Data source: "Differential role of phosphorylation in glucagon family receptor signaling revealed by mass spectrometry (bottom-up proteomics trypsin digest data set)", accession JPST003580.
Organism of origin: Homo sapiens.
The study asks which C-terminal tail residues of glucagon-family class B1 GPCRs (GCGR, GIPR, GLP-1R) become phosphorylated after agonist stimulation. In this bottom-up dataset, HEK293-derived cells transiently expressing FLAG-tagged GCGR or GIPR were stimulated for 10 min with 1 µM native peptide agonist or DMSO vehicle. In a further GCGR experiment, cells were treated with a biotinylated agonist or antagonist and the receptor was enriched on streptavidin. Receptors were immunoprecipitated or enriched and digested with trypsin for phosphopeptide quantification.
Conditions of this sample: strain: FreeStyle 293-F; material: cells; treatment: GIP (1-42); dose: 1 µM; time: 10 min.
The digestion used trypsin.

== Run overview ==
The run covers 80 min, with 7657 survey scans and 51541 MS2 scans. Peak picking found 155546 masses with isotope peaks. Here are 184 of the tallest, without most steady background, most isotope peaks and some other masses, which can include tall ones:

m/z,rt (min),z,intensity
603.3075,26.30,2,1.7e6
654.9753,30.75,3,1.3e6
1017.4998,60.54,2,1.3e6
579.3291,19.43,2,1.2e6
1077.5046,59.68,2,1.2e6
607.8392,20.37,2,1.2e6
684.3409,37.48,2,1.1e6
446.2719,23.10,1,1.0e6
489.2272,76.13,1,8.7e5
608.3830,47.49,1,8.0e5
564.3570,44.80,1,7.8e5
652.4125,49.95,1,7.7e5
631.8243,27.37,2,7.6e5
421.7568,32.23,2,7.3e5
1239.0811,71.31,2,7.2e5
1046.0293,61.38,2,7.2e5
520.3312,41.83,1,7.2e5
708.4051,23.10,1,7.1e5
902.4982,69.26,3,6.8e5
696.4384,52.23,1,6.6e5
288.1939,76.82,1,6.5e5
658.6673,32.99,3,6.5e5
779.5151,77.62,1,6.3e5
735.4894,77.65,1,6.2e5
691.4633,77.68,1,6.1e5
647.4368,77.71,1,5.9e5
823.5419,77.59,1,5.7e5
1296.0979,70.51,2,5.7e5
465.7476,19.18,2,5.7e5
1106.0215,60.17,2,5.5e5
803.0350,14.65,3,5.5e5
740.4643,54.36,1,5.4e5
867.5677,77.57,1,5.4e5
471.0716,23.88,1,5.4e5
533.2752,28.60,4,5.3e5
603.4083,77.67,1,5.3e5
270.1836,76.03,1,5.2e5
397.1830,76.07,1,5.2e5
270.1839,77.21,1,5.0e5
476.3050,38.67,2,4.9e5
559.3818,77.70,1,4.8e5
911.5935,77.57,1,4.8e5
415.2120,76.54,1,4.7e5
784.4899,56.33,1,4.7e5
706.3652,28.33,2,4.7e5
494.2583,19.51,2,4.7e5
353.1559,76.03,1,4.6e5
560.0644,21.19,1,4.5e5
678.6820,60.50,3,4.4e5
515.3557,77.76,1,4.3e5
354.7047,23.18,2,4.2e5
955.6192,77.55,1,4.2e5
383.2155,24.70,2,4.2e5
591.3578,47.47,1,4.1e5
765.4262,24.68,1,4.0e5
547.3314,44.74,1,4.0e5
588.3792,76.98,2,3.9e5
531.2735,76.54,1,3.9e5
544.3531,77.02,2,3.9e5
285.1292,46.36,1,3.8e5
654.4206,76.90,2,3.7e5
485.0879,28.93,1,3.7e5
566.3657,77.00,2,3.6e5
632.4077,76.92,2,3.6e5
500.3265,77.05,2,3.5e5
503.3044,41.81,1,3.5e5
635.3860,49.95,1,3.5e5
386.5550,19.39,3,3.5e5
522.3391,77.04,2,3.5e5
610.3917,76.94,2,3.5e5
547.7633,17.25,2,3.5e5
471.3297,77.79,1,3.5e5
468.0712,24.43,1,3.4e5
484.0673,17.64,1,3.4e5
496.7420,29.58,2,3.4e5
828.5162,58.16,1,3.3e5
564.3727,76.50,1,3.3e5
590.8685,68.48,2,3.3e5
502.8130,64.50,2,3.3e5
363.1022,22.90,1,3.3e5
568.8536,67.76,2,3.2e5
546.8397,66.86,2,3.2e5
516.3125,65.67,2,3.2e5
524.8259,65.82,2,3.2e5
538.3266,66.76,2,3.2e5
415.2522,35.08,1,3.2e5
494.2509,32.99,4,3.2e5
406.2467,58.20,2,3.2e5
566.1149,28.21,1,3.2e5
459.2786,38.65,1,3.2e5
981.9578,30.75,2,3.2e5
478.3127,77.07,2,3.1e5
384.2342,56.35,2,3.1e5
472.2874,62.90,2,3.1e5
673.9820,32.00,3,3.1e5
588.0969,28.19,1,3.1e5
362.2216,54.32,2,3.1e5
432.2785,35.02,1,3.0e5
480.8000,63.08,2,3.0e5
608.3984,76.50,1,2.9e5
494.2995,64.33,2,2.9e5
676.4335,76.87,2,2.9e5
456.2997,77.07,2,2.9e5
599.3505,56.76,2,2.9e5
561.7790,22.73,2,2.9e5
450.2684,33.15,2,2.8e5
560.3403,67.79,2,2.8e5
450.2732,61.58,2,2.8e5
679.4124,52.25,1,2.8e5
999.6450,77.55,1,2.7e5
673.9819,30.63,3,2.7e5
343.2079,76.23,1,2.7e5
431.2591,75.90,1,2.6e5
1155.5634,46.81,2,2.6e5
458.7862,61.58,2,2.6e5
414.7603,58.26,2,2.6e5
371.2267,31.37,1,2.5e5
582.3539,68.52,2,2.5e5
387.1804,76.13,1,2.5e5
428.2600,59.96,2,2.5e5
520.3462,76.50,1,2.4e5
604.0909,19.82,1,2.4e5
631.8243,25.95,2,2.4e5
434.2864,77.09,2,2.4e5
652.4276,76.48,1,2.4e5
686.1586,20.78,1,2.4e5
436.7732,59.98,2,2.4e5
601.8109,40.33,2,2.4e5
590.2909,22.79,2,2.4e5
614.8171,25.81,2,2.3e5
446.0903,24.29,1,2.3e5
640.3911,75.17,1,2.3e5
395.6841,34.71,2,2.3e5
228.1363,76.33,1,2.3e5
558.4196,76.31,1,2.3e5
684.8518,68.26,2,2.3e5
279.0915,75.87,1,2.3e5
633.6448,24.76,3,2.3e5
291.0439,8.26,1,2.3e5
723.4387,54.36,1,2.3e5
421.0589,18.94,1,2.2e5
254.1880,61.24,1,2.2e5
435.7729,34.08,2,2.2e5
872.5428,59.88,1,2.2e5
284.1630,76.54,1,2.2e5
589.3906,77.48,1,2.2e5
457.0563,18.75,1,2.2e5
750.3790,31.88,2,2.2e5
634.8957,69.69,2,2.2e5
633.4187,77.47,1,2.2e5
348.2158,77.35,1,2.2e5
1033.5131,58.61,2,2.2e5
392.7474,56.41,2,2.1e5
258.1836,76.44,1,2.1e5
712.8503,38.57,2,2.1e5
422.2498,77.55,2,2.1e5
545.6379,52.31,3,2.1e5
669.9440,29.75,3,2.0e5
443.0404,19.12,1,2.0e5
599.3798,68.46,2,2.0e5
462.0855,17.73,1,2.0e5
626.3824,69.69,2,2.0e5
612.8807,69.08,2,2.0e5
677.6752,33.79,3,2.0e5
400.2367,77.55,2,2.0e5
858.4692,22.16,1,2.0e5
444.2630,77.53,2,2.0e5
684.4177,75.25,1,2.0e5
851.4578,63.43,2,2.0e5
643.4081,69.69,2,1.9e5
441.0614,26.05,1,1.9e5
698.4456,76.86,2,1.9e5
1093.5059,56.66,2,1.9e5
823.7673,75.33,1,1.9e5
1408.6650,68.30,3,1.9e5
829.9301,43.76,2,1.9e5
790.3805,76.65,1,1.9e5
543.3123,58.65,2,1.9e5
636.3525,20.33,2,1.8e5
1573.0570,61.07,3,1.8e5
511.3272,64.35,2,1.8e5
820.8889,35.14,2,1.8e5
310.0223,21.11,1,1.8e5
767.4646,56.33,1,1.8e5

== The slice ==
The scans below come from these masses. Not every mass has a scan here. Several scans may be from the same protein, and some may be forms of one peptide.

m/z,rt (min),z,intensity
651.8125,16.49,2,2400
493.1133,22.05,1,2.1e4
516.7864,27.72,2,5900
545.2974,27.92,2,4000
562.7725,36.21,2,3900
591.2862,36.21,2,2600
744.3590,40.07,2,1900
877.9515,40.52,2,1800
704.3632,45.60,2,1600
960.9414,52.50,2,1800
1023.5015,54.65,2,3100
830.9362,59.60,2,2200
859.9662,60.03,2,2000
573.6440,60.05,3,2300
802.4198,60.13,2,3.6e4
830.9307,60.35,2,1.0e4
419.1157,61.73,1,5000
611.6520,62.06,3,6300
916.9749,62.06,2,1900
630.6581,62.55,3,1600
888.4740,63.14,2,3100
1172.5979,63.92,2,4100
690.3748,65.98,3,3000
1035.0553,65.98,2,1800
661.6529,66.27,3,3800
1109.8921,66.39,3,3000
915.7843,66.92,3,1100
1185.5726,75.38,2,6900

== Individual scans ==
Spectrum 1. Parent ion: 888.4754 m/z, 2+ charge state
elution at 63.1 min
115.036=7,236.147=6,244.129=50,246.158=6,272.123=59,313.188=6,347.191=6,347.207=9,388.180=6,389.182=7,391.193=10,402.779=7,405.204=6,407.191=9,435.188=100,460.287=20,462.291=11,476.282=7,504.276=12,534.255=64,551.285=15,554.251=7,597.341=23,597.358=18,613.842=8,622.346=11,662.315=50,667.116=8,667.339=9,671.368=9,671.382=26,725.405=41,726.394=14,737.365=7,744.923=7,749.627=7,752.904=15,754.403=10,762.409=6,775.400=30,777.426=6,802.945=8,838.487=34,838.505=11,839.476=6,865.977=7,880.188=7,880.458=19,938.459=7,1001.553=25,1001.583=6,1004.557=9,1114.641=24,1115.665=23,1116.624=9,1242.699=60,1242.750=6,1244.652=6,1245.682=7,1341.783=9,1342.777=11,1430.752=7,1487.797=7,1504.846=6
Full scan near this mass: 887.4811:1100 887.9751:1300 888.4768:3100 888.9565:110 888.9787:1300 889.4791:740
Suggested sequence: (cam)-DVYVQLYLQHLTAR
Confidence in the match: fair
Fragment annotation: 244.129 [a2]; 246.158 [y2]; 272.123 [b2]; 347.207 [y3]; 407.191 [a3]; 435.188 [b3]; 460.287 [y4]; 534.255 [b4]; 597.341 [y5]; 662.315 [b5]; 671.382 [y11++]; 725.405 [y6]; 752.904 [y12++]; 775.400 [b6]; 838.487 [y7]; 938.459 [b7]; 1001.553 [y8]; 1114.641 [y9]; 1242.699 [y10]; 1341.783 [y11]; 1342.777 [y11 13C]; 1487.797 [y12-NH3]; 1504.846 [y12]

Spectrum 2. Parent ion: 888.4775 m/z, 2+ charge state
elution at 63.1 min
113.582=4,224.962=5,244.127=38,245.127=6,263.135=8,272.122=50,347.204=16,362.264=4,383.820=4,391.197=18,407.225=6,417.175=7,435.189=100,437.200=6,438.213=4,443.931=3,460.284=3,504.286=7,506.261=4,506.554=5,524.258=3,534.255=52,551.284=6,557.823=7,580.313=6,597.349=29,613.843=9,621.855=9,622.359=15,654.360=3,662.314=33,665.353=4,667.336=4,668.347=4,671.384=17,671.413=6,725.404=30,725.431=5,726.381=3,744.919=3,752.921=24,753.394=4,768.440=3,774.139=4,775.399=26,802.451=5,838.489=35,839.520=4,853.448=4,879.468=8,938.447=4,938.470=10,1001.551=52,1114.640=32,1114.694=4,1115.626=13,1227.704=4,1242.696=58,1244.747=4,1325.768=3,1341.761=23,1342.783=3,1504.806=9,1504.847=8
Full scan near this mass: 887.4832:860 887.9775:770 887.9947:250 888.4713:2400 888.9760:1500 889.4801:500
Suggested sequence: (cam)-DVYVQLYLQHLTAR
Confidence in the match: good
Fragment annotation: 244.127 [a2]; 272.122 [b2]; 347.204 [y3]; 391.197 [int(YVQ)]; 417.175 [b3-H2O]; 435.189 [b3]; 460.284 [y4]; 504.286 [int(YVQL)]; 506.261 [a4]; 534.255 [b4]; 557.823 [y9++]; 580.313 [y5-NH3]; 597.349 [y5]; 621.855 [y10++]; 662.314 [b5]; 671.384 [y11++]; 725.404 [y6]; 752.921 [y12++]; 775.399 [b6]; 802.451 [y13++]; 838.489 [y7]; 879.468 [precursor-H2O++]; 938.470 [b7]; 1001.551 [y8]; 1114.640 [y9]; 1242.696 [y10]; 1341.761 [y11]; 1504.847 [y12]

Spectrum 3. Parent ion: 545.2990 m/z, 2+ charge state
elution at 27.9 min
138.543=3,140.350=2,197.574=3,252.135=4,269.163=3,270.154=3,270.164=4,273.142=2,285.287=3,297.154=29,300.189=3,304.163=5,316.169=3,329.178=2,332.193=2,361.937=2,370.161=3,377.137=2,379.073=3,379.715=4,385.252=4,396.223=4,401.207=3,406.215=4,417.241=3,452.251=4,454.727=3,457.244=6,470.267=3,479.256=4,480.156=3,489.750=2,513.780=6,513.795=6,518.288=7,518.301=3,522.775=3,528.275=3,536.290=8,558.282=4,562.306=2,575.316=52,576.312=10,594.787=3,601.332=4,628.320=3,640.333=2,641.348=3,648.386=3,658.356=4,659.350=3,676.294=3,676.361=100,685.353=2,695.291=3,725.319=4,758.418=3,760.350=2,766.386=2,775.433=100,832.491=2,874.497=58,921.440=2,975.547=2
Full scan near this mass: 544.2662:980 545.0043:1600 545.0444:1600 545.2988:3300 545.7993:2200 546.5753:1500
Suggested sequence: unidentified

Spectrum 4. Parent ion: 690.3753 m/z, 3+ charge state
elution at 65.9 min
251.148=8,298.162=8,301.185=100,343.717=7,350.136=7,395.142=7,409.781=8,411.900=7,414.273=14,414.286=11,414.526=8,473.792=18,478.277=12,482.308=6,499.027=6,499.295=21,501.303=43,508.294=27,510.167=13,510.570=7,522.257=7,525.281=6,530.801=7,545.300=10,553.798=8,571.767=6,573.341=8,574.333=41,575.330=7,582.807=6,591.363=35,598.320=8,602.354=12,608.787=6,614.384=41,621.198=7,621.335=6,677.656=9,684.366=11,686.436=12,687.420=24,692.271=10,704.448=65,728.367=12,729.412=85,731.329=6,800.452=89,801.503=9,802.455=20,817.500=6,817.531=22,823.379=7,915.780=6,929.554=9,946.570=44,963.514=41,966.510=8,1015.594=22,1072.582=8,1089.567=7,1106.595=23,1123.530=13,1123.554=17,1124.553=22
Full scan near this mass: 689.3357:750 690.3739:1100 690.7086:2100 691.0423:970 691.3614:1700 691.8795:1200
Suggested sequence: QVIHLILEC(cam)YADLSLPGK
Confidence in the match: firm
Fragment annotation: 251.148 [int(IH)]; 301.185 [y3]; 343.717 [b6-H2O++]; 350.136 [int(YAD)]; 414.273 [y4]; 473.792 [b8++]; 478.277 [b4]; 501.303 [y5]; 510.167 [int(C(cam)YAD)]; 545.300 [b9-NH3++]; 553.798 [b9++]; 573.341 [b5-H2O]; 574.333 [b5-NH3]; 591.363 [b5]; 614.384 [y6]; 684.366 [precursor-H2O+++]; 686.436 [b6-H2O]; 687.420 [b6-NH3]; 704.448 [b6]; 728.367 [b12++]; 729.412 [y7]; 800.452 [y8]; 817.531 [b7]; 929.554 [b8-NH3]; 946.570 [b8]; 963.514 [y9]; 1089.567 [b9-NH3]; 1106.595 [b9]; 1123.554 [y10]; 1124.553 [y10 13C]

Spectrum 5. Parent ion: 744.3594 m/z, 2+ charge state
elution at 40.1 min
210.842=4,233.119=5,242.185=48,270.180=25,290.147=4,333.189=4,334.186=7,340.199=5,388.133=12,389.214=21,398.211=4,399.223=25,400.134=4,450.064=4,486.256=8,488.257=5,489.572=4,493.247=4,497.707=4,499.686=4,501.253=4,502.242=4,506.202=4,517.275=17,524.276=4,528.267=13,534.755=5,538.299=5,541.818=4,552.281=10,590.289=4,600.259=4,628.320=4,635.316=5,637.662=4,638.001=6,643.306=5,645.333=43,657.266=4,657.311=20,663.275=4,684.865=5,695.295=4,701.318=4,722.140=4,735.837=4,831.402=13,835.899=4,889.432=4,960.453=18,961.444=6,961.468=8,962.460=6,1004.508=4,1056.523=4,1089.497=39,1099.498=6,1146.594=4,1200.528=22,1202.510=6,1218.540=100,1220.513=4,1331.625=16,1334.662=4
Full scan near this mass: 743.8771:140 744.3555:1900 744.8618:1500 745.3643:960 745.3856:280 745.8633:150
Suggested sequence: (cam)-VIEEEWQQVDR
Confidence in the match: good
Fragment annotation: 242.185 [a2]; 270.180 [b2]; 290.147 [y2]; 388.133 [int(EEE)]; 389.214 [y3]; 399.223 [b3]; 517.275 [y4]; 528.267 [b4]; 645.333 [y5]; 657.311 [b5]; 831.402 [y6]; 960.453 [y7]; 1089.497 [y8]; 1099.498 [b8]; 1200.528 [y9-H2O]; 1218.540 [y9]; 1331.625 [y10]

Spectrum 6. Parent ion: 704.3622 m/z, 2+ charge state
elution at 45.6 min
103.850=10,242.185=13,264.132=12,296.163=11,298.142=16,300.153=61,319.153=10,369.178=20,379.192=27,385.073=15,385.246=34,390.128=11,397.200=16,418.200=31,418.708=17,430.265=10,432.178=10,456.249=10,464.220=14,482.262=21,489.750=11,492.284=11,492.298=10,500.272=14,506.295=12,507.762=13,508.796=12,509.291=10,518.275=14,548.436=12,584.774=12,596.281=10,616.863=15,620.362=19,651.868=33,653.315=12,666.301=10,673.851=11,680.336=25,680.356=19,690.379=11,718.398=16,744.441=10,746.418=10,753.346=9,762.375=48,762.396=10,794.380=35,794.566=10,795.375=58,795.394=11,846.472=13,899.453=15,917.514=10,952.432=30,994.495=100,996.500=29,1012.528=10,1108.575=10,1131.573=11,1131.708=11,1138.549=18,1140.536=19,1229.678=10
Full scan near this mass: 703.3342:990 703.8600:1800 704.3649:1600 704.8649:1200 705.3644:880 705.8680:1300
Suggested sequence: LADISINYVNER with an M+1 precursor
Confidence in the match: tentative
Fragment annotation: 300.153 [b3]; 418.200 [y3]; 482.262 [b5-H2O]; 500.272 [b5]; 680.336 [y5]; 794.380 [y6]; 994.495 [y8]

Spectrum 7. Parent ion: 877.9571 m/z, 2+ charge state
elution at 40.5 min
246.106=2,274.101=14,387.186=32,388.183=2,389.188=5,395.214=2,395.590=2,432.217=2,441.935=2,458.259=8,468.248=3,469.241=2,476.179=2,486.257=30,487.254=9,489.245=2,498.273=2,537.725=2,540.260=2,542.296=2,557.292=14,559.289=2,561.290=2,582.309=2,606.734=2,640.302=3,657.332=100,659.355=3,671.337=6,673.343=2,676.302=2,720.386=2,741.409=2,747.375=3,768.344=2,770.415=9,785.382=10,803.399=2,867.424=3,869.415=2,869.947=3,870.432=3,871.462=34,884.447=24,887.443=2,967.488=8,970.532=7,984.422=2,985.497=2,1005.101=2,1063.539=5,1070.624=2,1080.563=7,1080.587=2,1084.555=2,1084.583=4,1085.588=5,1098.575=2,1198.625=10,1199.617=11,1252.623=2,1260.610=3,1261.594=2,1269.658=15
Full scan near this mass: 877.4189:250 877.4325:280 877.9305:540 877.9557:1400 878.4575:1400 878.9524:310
Suggested sequence: (cam)-SELVANNVTLPAGEQR
Confidence in the match: fair
Close rivals: SE(cam)LVANNVTLPAGEQR [speculative]
The doubt is over which residue is modified.
Fragment annotation (first sequence): 246.106 [a2]; 274.101 [b2]; 387.186 [b3]; 432.217 [y3]; 458.259 [a4]; 468.248 [b4-H2O]; 486.257 [b4]; 489.245 [y4]; 557.292 [b5]; 640.302 [y6-NH3]; 657.332 [y6]; 671.337 [b6]; 741.409 [y14++]; 768.344 [b7-NH3]; 770.415 [y7]; 785.382 [b7]; 867.424 [b8-NH3]; 871.462 [y8]; 884.447 [b8]; 967.488 [b9-H2O]; 970.532 [y9]; 985.497 [b9]; 1080.563 [b10-H2O]; 1084.583 [y10]; 1085.588 [y10 13C]; 1098.575 [b10]; 1198.625 [y11]; 1252.623 [y12-NH3]; 1269.658 [y12]

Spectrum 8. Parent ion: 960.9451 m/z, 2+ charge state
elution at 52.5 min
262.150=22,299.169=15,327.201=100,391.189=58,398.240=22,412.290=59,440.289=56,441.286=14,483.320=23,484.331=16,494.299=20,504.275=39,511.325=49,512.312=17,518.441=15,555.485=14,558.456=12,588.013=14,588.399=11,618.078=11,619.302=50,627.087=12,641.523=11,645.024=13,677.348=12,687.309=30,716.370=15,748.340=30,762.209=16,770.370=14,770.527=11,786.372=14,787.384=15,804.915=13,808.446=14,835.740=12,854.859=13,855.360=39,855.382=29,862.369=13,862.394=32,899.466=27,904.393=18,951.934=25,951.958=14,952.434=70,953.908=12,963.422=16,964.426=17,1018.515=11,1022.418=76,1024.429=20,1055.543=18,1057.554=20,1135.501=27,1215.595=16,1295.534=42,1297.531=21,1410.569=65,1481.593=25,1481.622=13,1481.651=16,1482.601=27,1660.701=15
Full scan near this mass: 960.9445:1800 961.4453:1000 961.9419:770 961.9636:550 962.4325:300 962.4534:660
Suggested sequence: LVNLADC(cam)LC(cam)NEDLESR
Confidence in the match: firm
Fragment annotation: 262.150 [y2]; 299.169 [int(NLA)]; 327.201 [b3]; 391.189 [y3]; 398.240 [int(VNLA)]; 412.290 [a4]; 440.289 [b4]; 494.299 [b5-NH3]; 504.275 [y4]; 511.325 [b5]; 619.302 [y5]; 748.340 [y6]; 786.372 [b7]; 854.859 [y14++]; 862.394 [y7]; 899.466 [b8]; 904.393 [y15++]; 951.934 [precursor-H2O++]; 952.434 [precursor-NH3++]; 1022.418 [y8]; 1135.501 [y9]; 1295.534 [y10]; 1410.569 [y11]; 1481.593 [y12]; 1482.601 [y12 13C]

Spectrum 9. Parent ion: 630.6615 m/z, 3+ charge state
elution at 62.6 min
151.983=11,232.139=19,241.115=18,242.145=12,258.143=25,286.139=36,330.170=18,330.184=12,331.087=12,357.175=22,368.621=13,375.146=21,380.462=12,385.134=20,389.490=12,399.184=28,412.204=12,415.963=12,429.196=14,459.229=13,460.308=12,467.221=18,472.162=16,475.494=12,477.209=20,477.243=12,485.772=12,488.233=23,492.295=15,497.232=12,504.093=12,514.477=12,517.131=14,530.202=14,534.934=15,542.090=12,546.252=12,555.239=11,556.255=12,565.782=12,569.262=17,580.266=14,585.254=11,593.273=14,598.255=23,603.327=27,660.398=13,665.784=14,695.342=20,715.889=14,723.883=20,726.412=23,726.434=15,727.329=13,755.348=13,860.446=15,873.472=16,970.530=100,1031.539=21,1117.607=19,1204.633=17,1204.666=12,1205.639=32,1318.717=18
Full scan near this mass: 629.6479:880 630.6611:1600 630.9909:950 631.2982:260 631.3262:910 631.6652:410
Suggested sequence: (cam)-IDASELSFPFHESILK
Confidence in the match: fair
Fragment annotation: 258.143 [a2]; 286.139 [b2]; 357.175 [b3]; 460.308 [y4]; 467.221 [int(HESI)]; 485.772 [y8++]; 555.239 [b5-H2O]; 723.883 [y12++]; 726.412 [y6]; 755.348 [b7-H2O]; 860.446 [y15++]; 873.472 [y7]; 970.530 [y8]; 1117.607 [y9]; 1204.633 [y10]

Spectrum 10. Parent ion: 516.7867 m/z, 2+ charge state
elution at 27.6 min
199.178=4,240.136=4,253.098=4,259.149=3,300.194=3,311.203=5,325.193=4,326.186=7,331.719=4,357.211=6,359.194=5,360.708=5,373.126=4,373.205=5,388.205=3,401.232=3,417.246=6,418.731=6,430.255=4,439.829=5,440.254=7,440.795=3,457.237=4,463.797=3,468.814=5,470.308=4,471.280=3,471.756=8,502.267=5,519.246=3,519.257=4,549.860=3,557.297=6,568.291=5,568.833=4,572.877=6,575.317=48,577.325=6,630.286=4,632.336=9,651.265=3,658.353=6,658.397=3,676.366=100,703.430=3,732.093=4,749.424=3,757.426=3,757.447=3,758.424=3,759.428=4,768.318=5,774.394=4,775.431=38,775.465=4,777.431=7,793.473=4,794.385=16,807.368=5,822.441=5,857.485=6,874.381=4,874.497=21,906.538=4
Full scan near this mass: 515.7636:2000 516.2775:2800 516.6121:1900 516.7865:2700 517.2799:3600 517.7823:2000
Suggested sequence: GTVVTGTLER
Confidence in the match: firm
Fragment annotation: 240.136 [b3-H2O]; 300.194 [int(TVV)]; 357.211 [b4]; 359.194 [int(VTGT)]; 417.246 [y3]; 440.254 [b5-H2O]; 557.297 [y5-H2O]; 575.317 [y5]; 658.353 [y6-H2O]; 676.366 [y6]; 757.426 [y7-H2O]; 775.431 [y7]; 857.485 [y8-NH3]; 874.497 [y8]

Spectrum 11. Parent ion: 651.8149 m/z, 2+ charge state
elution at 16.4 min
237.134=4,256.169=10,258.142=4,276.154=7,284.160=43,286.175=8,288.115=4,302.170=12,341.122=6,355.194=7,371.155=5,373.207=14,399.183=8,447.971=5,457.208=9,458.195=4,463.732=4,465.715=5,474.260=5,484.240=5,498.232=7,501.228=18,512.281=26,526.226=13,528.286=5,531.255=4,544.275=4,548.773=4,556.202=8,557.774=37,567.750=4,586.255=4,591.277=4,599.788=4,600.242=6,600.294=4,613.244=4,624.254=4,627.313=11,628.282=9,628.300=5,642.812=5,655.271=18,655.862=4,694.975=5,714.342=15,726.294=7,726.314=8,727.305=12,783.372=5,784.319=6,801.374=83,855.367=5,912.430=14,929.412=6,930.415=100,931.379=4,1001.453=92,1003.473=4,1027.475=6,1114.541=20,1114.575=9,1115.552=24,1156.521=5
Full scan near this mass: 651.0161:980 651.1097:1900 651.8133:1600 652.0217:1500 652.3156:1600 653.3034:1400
Suggested sequence: STLAESSDHVEK
Confidence in the match: firm
Fragment annotation: 237.134 [int(HV)]; 258.142 [y2-H2O]; 276.154 [y2]; 284.160 [b3-H2O]; 286.175 [int(TLA)]; 302.170 [b3]; 355.194 [b4-H2O]; 373.207 [b4]; 465.715 [y8++]; 484.240 [b5-H2O]; 501.228 [y9++]; 512.281 [y4]; 548.773 [y10-H2O++]; 557.774 [y10++]; 599.788 [y11-NH3++]; 600.294 [y11-NH3++ 13C]; 627.313 [y5]; 642.812 [precursor-H2O++]; 714.342 [y6]; 783.372 [y7-H2O]; 801.374 [y7]; 930.415 [y8]; 1001.453 [y9]; 1027.475 [b10]; 1114.541 [y10]; 1115.552 [y10 13C]; 1156.521 [b11]

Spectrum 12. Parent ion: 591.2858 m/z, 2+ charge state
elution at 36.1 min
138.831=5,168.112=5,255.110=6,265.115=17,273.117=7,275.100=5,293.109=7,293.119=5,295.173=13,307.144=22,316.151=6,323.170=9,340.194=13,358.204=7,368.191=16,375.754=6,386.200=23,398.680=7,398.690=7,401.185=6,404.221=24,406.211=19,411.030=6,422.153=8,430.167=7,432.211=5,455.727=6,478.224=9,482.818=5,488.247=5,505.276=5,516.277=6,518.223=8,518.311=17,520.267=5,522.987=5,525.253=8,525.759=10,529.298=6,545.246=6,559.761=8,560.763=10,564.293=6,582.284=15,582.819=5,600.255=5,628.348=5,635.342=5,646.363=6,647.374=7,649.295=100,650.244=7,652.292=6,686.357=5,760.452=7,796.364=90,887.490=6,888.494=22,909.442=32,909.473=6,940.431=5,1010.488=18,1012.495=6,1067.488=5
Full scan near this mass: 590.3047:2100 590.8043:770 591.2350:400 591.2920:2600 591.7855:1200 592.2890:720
Suggested sequence: (cam)-GGTLFGGEVC(cam)K
Confidence in the match: fair
Fragment annotation: 255.110 [b3-H2O]; 273.117 [b3]; 307.144 [y2]; 316.151 [y6-H2O++]; 358.204 [a4]; 368.191 [b4-H2O]; 386.200 [b4]; 398.690 [y7++]; 406.211 [y3]; 518.223 [y4-NH3]; 525.253 [y10-H2O++]; 525.759 [y10-NH3++]; 582.284 [precursor-H2O++]; 649.295 [y6]; 796.364 [y7]; 909.442 [y8]; 1010.488 [y9]

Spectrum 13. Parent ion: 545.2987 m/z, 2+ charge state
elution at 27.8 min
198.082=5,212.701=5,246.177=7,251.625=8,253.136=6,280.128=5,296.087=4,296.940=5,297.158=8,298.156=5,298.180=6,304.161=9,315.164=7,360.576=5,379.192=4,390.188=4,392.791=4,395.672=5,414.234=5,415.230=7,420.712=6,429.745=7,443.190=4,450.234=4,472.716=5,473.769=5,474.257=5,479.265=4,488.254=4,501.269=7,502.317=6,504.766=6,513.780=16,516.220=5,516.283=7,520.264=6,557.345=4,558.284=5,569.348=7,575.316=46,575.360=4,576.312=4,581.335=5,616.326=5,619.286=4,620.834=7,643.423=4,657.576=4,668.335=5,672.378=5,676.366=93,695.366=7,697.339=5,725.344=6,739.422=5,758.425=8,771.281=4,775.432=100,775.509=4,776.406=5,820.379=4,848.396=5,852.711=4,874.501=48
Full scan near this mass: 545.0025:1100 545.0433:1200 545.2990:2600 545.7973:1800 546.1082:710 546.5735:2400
Against scan 10, the neutral mass is about 57.02 Da heavier. Recurring here: that scan's y5, y6, y7 and y8. Moved by the same mass: scan 10's b4 to 414.234.
Suggested sequence: (cam)-GTVVTGTLER
Confidence in the match: fair
Fragment annotation: 297.158 [b3-H2O]; 304.161 [y2]; 315.164 [b3]; 414.234 [b4]; 479.265 [y9-H2O++]; 501.269 [y4-NH3]; 558.284 [y5-NH3]; 575.316 [y5]; 676.366 [y6]; 775.432 [y7]; 874.501 [y8]

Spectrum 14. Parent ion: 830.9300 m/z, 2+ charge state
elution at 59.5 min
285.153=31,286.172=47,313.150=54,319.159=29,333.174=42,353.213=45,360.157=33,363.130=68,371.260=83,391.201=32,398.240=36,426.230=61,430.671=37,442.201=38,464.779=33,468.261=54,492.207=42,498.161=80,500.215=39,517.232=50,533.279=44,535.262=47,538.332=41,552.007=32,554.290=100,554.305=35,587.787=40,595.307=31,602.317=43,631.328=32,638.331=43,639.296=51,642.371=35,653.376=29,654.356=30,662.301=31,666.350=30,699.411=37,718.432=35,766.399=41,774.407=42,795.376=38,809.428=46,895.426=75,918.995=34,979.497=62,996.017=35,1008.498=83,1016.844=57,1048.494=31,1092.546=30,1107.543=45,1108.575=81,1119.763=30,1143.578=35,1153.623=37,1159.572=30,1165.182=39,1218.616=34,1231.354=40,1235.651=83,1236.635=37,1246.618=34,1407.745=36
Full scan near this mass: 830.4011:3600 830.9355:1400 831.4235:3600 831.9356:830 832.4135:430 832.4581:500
Suggested sequence: SPAGLQVLNDYLAD(cam)K
Confidence in the match: speculative
Fragment annotation: 285.153 [a4]; 313.150 [b4]; 319.159 [y2]; 398.240 [a5]; 426.230 [b5]; 554.290 [b6]; 666.350 [y5]; 895.426 [y7]; 1008.498 [y8]; 1218.616 [y10-NH3]; 1235.651 [y10]

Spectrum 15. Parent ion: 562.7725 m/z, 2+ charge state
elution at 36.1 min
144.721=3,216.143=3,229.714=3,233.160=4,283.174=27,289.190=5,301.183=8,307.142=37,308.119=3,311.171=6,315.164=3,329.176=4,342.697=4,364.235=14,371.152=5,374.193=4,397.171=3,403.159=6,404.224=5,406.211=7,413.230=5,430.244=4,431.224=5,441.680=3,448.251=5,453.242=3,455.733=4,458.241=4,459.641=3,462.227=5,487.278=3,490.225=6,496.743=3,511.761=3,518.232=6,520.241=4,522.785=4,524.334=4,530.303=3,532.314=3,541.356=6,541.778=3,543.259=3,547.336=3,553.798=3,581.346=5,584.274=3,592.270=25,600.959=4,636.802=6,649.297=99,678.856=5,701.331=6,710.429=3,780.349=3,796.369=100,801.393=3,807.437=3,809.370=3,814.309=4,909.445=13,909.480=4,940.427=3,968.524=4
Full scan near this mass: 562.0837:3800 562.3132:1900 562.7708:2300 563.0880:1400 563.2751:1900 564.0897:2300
Suggested sequence: GGTLFGGEVC(cam)K
Confidence in the match: firm
Fragment annotation: 301.183 [a4]; 307.142 [y2]; 311.171 [b4-H2O]; 329.176 [b4]; 406.211 [y3]; 458.241 [b5-H2O]; 496.743 [y9-H2O++]; 518.232 [y4-NH3]; 592.270 [y5]; 649.297 [y6]; 701.331 [b8-H2O]; 796.369 [y7]; 909.445 [y8]

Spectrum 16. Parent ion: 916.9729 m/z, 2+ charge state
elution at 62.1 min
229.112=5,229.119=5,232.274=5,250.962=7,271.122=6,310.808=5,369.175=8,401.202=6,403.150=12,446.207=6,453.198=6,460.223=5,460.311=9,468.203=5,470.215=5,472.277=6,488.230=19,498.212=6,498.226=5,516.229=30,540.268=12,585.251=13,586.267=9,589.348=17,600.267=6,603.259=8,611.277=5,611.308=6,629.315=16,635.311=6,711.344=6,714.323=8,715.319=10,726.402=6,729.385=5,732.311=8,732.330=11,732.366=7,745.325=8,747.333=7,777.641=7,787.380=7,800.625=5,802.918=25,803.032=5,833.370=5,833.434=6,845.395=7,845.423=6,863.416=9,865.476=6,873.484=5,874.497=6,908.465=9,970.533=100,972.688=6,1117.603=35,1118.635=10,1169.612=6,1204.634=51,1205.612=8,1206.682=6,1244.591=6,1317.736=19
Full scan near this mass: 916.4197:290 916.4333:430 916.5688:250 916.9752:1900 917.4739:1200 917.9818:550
Suggested sequence: IDASELSFPFHESILK
Confidence in the match: firm
Fragment annotation: 229.119 [b2]; 369.175 [b4-H2O]; 401.202 [int(ASEL)]; 460.311 [y4]; 498.226 [b5-H2O]; 516.229 [b5]; 589.348 [y5]; 611.308 [b6-H2O]; 629.315 [b6]; 711.344 [int(PFHESI)]; 726.402 [y6]; 787.380 [b14++]; 802.918 [y14++]; 845.395 [b8-H2O]; 863.416 [b8]; 873.484 [y7]; 908.465 [precursor-NH3++]; 970.533 [y8]; 1117.603 [y9]; 1204.634 [y10]; 1244.591 [b11]; 1317.736 [y11]

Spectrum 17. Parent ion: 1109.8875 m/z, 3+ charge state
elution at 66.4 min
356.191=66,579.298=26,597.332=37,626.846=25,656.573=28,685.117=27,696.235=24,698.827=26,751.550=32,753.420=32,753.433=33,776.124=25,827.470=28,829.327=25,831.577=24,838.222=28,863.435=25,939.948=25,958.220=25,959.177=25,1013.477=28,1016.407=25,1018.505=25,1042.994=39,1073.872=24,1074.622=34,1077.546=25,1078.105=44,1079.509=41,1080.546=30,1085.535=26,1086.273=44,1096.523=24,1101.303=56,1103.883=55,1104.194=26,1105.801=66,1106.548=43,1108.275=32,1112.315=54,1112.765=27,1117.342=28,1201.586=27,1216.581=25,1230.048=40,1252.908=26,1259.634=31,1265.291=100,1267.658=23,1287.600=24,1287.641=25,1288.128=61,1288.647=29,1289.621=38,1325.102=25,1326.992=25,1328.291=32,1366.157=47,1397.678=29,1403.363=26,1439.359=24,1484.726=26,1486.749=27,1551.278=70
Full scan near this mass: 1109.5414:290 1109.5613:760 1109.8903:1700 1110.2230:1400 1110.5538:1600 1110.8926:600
Suggested sequence: no reliable match

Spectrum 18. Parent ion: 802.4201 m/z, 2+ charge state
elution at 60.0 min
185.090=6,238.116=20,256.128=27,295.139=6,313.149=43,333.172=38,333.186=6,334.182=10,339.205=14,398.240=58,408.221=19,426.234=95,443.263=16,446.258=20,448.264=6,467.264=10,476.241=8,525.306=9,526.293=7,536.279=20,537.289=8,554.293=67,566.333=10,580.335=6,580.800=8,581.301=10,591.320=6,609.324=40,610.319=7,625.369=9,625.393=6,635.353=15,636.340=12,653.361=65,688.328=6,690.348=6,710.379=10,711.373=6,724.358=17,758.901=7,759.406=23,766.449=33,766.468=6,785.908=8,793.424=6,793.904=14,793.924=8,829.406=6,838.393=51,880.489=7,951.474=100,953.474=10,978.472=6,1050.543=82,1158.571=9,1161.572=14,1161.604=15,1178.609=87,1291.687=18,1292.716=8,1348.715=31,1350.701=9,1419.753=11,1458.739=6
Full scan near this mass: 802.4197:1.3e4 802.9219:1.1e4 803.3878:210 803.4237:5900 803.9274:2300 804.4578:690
Suggested sequence: SPAGLQVLNDYLADK
Confidence in the match: firm
Fragment annotation: 185.090 [b2]; 238.116 [b3-H2O]; 256.128 [b3]; 295.139 [b4-H2O]; 313.149 [b4]; 333.172 [y3]; 339.205 [int(PAGL)]; 398.240 [a5]; 408.221 [b5-H2O]; 426.234 [b5]; 446.258 [y4]; 476.241 [y8++]; 526.293 [a6]; 536.279 [b6-H2O]; 554.293 [b6]; 580.800 [y10-H2O++]; 581.301 [y10-NH3++]; 591.320 [y5-H2O]; 609.324 [y5]; 625.369 [a7]; 635.353 [b7-H2O]; 636.340 [b7-NH3]; 653.361 [b7]; 710.379 [y13++]; 724.358 [y6]; 758.901 [y14++]; 766.449 [b8]; 793.424 [precursor-H2O++]; 793.904 [precursor-NH3++]; 793.924 [precursor-H2O++ 13C]; 838.393 [y7]; 880.489 [b9]; 951.474 [y8]; 978.472 [b10-NH3]; 1050.543 [y9]; 1158.571 [b11]; 1161.572 [y10-NH3]; 1178.609 [y10]; 1291.687 [y11]; 1348.715 [y12]; 1419.753 [y13]

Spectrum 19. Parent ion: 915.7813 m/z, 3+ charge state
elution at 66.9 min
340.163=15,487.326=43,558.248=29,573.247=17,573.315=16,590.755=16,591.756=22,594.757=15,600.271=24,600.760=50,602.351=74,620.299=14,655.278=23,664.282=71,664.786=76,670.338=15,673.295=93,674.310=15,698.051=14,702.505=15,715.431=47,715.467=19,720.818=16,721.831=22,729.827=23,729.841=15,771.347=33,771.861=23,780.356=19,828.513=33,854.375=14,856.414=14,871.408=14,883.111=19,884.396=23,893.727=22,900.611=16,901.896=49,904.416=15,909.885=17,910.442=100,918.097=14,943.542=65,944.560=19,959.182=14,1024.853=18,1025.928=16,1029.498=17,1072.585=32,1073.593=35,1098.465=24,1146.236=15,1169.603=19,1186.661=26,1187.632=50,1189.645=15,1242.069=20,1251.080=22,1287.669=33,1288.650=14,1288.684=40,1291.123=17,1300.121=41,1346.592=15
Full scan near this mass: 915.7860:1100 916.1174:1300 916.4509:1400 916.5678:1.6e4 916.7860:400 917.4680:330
Suggested sequence: (cam)-QEDKDDLDVTELTNEDLLDQLVK
Confidence in the match: speculative
Close rivals: QE(cam)DKDDLDVTELTNEDLLDQLVK [speculative]; QED(cam)KDDLDVTELTNEDLLDQLVK [speculative]; QEDKD(cam)DLDVTELTNEDLLDQLVK [speculative]
The doubt is over which residue is modified.
Fragment annotation (first sequence): 487.326 [y4]; 558.248 [b4]; 602.351 [y5]; 655.278 [b5-H2O]; 664.282 [b11-H2O++]; 664.786 [b11-NH3++]; 673.295 [b11++]; 715.431 [y6]; 720.818 [b12-H2O++]; 729.827 [b12++]; 771.347 [b13-H2O++]; 780.356 [b13++]; 828.513 [y7]; 901.896 [b15++]; 943.542 [y8]; 1072.585 [y9]; 1073.593 [y9 13C]; 1098.465 [b9-NH3]; 1169.603 [y10-NH3]; 1242.069 [b21-NH3++]; 1287.669 [y11]; 1291.123 [b22-H2O++]; 1300.121 [b22++]

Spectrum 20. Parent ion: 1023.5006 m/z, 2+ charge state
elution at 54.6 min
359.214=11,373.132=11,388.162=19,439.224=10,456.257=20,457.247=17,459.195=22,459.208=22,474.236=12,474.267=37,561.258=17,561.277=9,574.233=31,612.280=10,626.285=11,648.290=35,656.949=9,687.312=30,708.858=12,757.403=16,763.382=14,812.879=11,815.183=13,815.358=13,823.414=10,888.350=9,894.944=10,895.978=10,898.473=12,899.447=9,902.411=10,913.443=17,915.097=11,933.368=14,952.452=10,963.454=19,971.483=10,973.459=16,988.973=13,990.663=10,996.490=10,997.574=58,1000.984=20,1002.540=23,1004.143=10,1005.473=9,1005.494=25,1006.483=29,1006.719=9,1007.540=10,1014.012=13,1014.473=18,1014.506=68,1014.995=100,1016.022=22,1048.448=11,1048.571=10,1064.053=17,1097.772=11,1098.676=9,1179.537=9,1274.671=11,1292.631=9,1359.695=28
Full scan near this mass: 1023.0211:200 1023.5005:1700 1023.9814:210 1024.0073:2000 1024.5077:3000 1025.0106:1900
Suggested sequence: (cam)-AMQADISQAAQILSSDPSR
Confidence in the match: fair
Fragment annotation: 388.162 [b3]; 459.208 [b4]; 474.236 [y4]; 561.258 [y5]; 574.233 [b5]; 648.290 [y6]; 687.312 [b6]; 902.411 [b8]; 973.459 [b9]; 1002.540 [y9]; 1014.506 [precursor-H2O++]; 1014.995 [precursor-NH3++]; 1359.695 [y13]

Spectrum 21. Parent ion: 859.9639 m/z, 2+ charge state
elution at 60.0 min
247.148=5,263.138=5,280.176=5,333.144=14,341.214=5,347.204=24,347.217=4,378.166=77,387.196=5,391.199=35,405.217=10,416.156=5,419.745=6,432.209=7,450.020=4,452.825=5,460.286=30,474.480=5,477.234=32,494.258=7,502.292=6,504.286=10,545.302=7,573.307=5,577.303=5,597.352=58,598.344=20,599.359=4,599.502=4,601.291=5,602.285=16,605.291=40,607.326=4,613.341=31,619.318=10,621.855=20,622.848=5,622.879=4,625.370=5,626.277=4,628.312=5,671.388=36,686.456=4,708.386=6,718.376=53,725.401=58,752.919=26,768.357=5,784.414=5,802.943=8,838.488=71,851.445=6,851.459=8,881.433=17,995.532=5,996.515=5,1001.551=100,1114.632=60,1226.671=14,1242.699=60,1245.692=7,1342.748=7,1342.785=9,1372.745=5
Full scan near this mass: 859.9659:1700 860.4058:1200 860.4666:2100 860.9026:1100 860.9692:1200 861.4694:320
Compared with scan 2, this peptide measures about 57.03 Da lighter. Shared peaks include scan 2's y6, y7, y8, y9, y10, y10++, y11++ and y12++. Shifted by that mass: that scan's b3 to 378.166, b4 to 477.234, b5 to 605.291, b6 to 718.376, b7 to 881.433.
Suggested sequence: DVYVQLYLQHLTAR
Confidence in the match: firm
Fragment annotation: 263.138 [int(VY)]; 347.204 [y3]; 378.166 [b3]; 391.199 [int(YVQ)]; 419.745 [y7++]; 460.286 [y4]; 477.234 [b4]; 597.352 [y5]; 605.291 [b5]; 613.341 [y10-NH3++]; 621.855 [y10++]; 671.388 [y11++]; 708.386 [y6-NH3]; 718.376 [b6]; 725.401 [y6]; 752.919 [y12++]; 838.488 [y7]; 851.445 [precursor-NH3++]; 881.433 [b7]; 1001.551 [y8]; 1114.632 [y9]; 1242.699 [y10]; 1372.745 [b11]

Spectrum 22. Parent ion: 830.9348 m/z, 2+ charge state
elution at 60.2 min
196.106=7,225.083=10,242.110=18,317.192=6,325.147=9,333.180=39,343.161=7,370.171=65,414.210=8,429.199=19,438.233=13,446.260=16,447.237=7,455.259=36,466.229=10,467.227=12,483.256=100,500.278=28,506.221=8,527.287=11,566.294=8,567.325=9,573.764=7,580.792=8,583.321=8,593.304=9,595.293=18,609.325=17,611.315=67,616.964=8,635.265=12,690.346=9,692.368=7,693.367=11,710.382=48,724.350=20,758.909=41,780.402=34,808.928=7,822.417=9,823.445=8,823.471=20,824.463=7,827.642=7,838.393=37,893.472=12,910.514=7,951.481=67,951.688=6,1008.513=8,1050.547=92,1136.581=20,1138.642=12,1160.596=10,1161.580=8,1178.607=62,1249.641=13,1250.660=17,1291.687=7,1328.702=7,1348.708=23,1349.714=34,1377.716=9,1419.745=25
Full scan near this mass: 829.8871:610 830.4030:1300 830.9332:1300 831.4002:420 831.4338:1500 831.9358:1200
Compared with scan 18, this peptide measures about 57.03 Da heavier. Recurring here: scan 18's y7, y8, y9, y10, y11, y12, y13 and y14++. Moved by the same mass: scan 18's b4 to 370.171, b5 to 483.256, b6 to 611.315, b7 to 710.382, b8 to 823.471.
Suggested sequence: (cam)-SPAGLQVLNDYLADK
Confidence in the match: fair
Fragment annotation: 242.110 [b2]; 333.180 [y3]; 343.161 [int(LND)]; 370.171 [b4]; 446.260 [y4]; 455.259 [a5]; 483.256 [b5]; 506.221 [int(LNDY)]; 583.321 [a6]; 593.304 [b6-H2O]; 609.325 [y5]; 611.315 [b6]; 692.368 [b7-H2O]; 710.382 [b7]; 724.350 [y6]; 758.909 [y14++]; 822.417 [precursor-NH3++]; 823.471 [b8]; 838.393 [y7]; 951.481 [y8]; 1050.547 [y9]; 1160.596 [y10-H2O]; 1161.580 [y10-NH3]; 1178.607 [y10]; 1291.687 [y11]; 1348.708 [y12]; 1349.714 [y12 13C]; 1419.745 [y13]

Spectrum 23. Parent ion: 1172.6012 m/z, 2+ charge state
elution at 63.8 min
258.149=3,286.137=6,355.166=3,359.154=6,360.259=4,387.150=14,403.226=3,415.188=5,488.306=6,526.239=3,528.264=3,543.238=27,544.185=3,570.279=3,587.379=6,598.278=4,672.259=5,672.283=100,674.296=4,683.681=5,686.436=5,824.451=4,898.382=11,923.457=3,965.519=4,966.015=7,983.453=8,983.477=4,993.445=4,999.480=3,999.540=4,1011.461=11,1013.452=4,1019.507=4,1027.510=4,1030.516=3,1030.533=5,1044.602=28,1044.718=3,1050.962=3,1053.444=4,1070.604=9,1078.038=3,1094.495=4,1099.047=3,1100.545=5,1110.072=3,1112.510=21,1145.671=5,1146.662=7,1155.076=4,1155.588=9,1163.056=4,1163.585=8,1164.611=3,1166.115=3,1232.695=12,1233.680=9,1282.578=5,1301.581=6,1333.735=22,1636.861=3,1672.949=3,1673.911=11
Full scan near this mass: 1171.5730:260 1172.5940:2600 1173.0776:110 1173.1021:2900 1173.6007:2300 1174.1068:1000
Suggested sequence: (cam)-VEEQEPELTSTPNFVVEVIK
Confidence in the match: fair
Fragment annotation: 258.149 [a2]; 286.137 [b2]; 387.150 [int(EEQ)]; 415.188 [b3]; 488.306 [y4]; 528.264 [int(PELTS)]; 543.238 [b4]; 587.379 [y5]; 672.283 [b5]; 686.436 [y6]; 898.382 [b7]; 965.519 [y17++]; 966.015 [y17++ 13C]; 993.445 [b8-H2O]; 1011.461 [b8]; 1044.602 [y9]; 1094.495 [b9-H2O]; 1112.510 [b9]; 1145.671 [y10]; 1163.585 [precursor-H2O++]; 1232.695 [y11]; 1282.578 [b11-H2O]; 1333.735 [y12]

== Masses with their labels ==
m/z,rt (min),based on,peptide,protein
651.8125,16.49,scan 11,STLAESSDHVEK,BRAT1
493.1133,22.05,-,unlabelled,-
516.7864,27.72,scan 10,GTVVTGTLER,TUFM
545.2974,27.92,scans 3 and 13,(cam)-GTVVTGTLER (uncertain),"TUFM, if the peptide is right"
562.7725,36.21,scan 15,GGTLFGGEVC(cam)K,TMPO
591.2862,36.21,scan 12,(cam)-GGTLFGGEVC(cam)K (uncertain),"TMPO, if the peptide is right"
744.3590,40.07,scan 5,(cam)-VIEEEWQQVDR,TMPO
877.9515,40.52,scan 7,(cam)-SELVANNVTLPAGEQR (uncertain),"TMPO, if the peptide is right"
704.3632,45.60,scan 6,LADISINYVNER with an M+1 precursor (only a guess),"LTN1, if the peptide is right"
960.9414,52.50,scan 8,LVNLADC(cam)LC(cam)NEDLESR,LTN1
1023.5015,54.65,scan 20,(cam)-AMQADISQAAQILSSDPSR (uncertain),"TMPO, if the peptide is right"
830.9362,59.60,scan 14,SPAGLQVLNDYLAD(cam)K (only a guess),"EEF1B2, if the peptide is right"
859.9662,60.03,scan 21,DVYVQLYLQHLTAR,TMPO
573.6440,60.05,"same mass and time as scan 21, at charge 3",DVYVQLYLQHLTAR,TMPO
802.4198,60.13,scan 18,SPAGLQVLNDYLADK,EEF1B2
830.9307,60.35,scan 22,(cam)-SPAGLQVLNDYLADK (uncertain),"EEF1B2, if the peptide is right"
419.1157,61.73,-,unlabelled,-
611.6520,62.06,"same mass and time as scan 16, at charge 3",IDASELSFPFHESILK,TMPO
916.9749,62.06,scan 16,IDASELSFPFHESILK,TMPO
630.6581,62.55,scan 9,(cam)-IDASELSFPFHESILK (uncertain),"TMPO, if the peptide is right"
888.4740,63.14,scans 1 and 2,(cam)-DVYVQLYLQHLTAR,TMPO
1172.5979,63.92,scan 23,(cam)-VEEQEPELTSTPNFVVEVIK (uncertain),"C1QBP, if the peptide is right"
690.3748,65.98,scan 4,QVIHLILEC(cam)YADLSLPGK,GEMIN4
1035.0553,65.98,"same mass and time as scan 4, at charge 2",QVIHLILEC(cam)YADLSLPGK,GEMIN4
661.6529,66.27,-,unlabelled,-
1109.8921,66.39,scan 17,unlabelled,-
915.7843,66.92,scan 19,(cam)-QEDKDDLDVTELTNEDLLDQLVK (only a guess),"TMPO, if the peptide is right"
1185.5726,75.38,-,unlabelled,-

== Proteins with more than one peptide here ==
- Scans 2, 5, 15, 16 and 21: 4 peptides of Lamina-associated polypeptide 2, isoform alpha (TMPO, P42166). These scans cover residues 35-48, 485-511 and 675-685 of its 694 residues. Scans 1, 7, 9, 12, 19 and 20 may belong here too.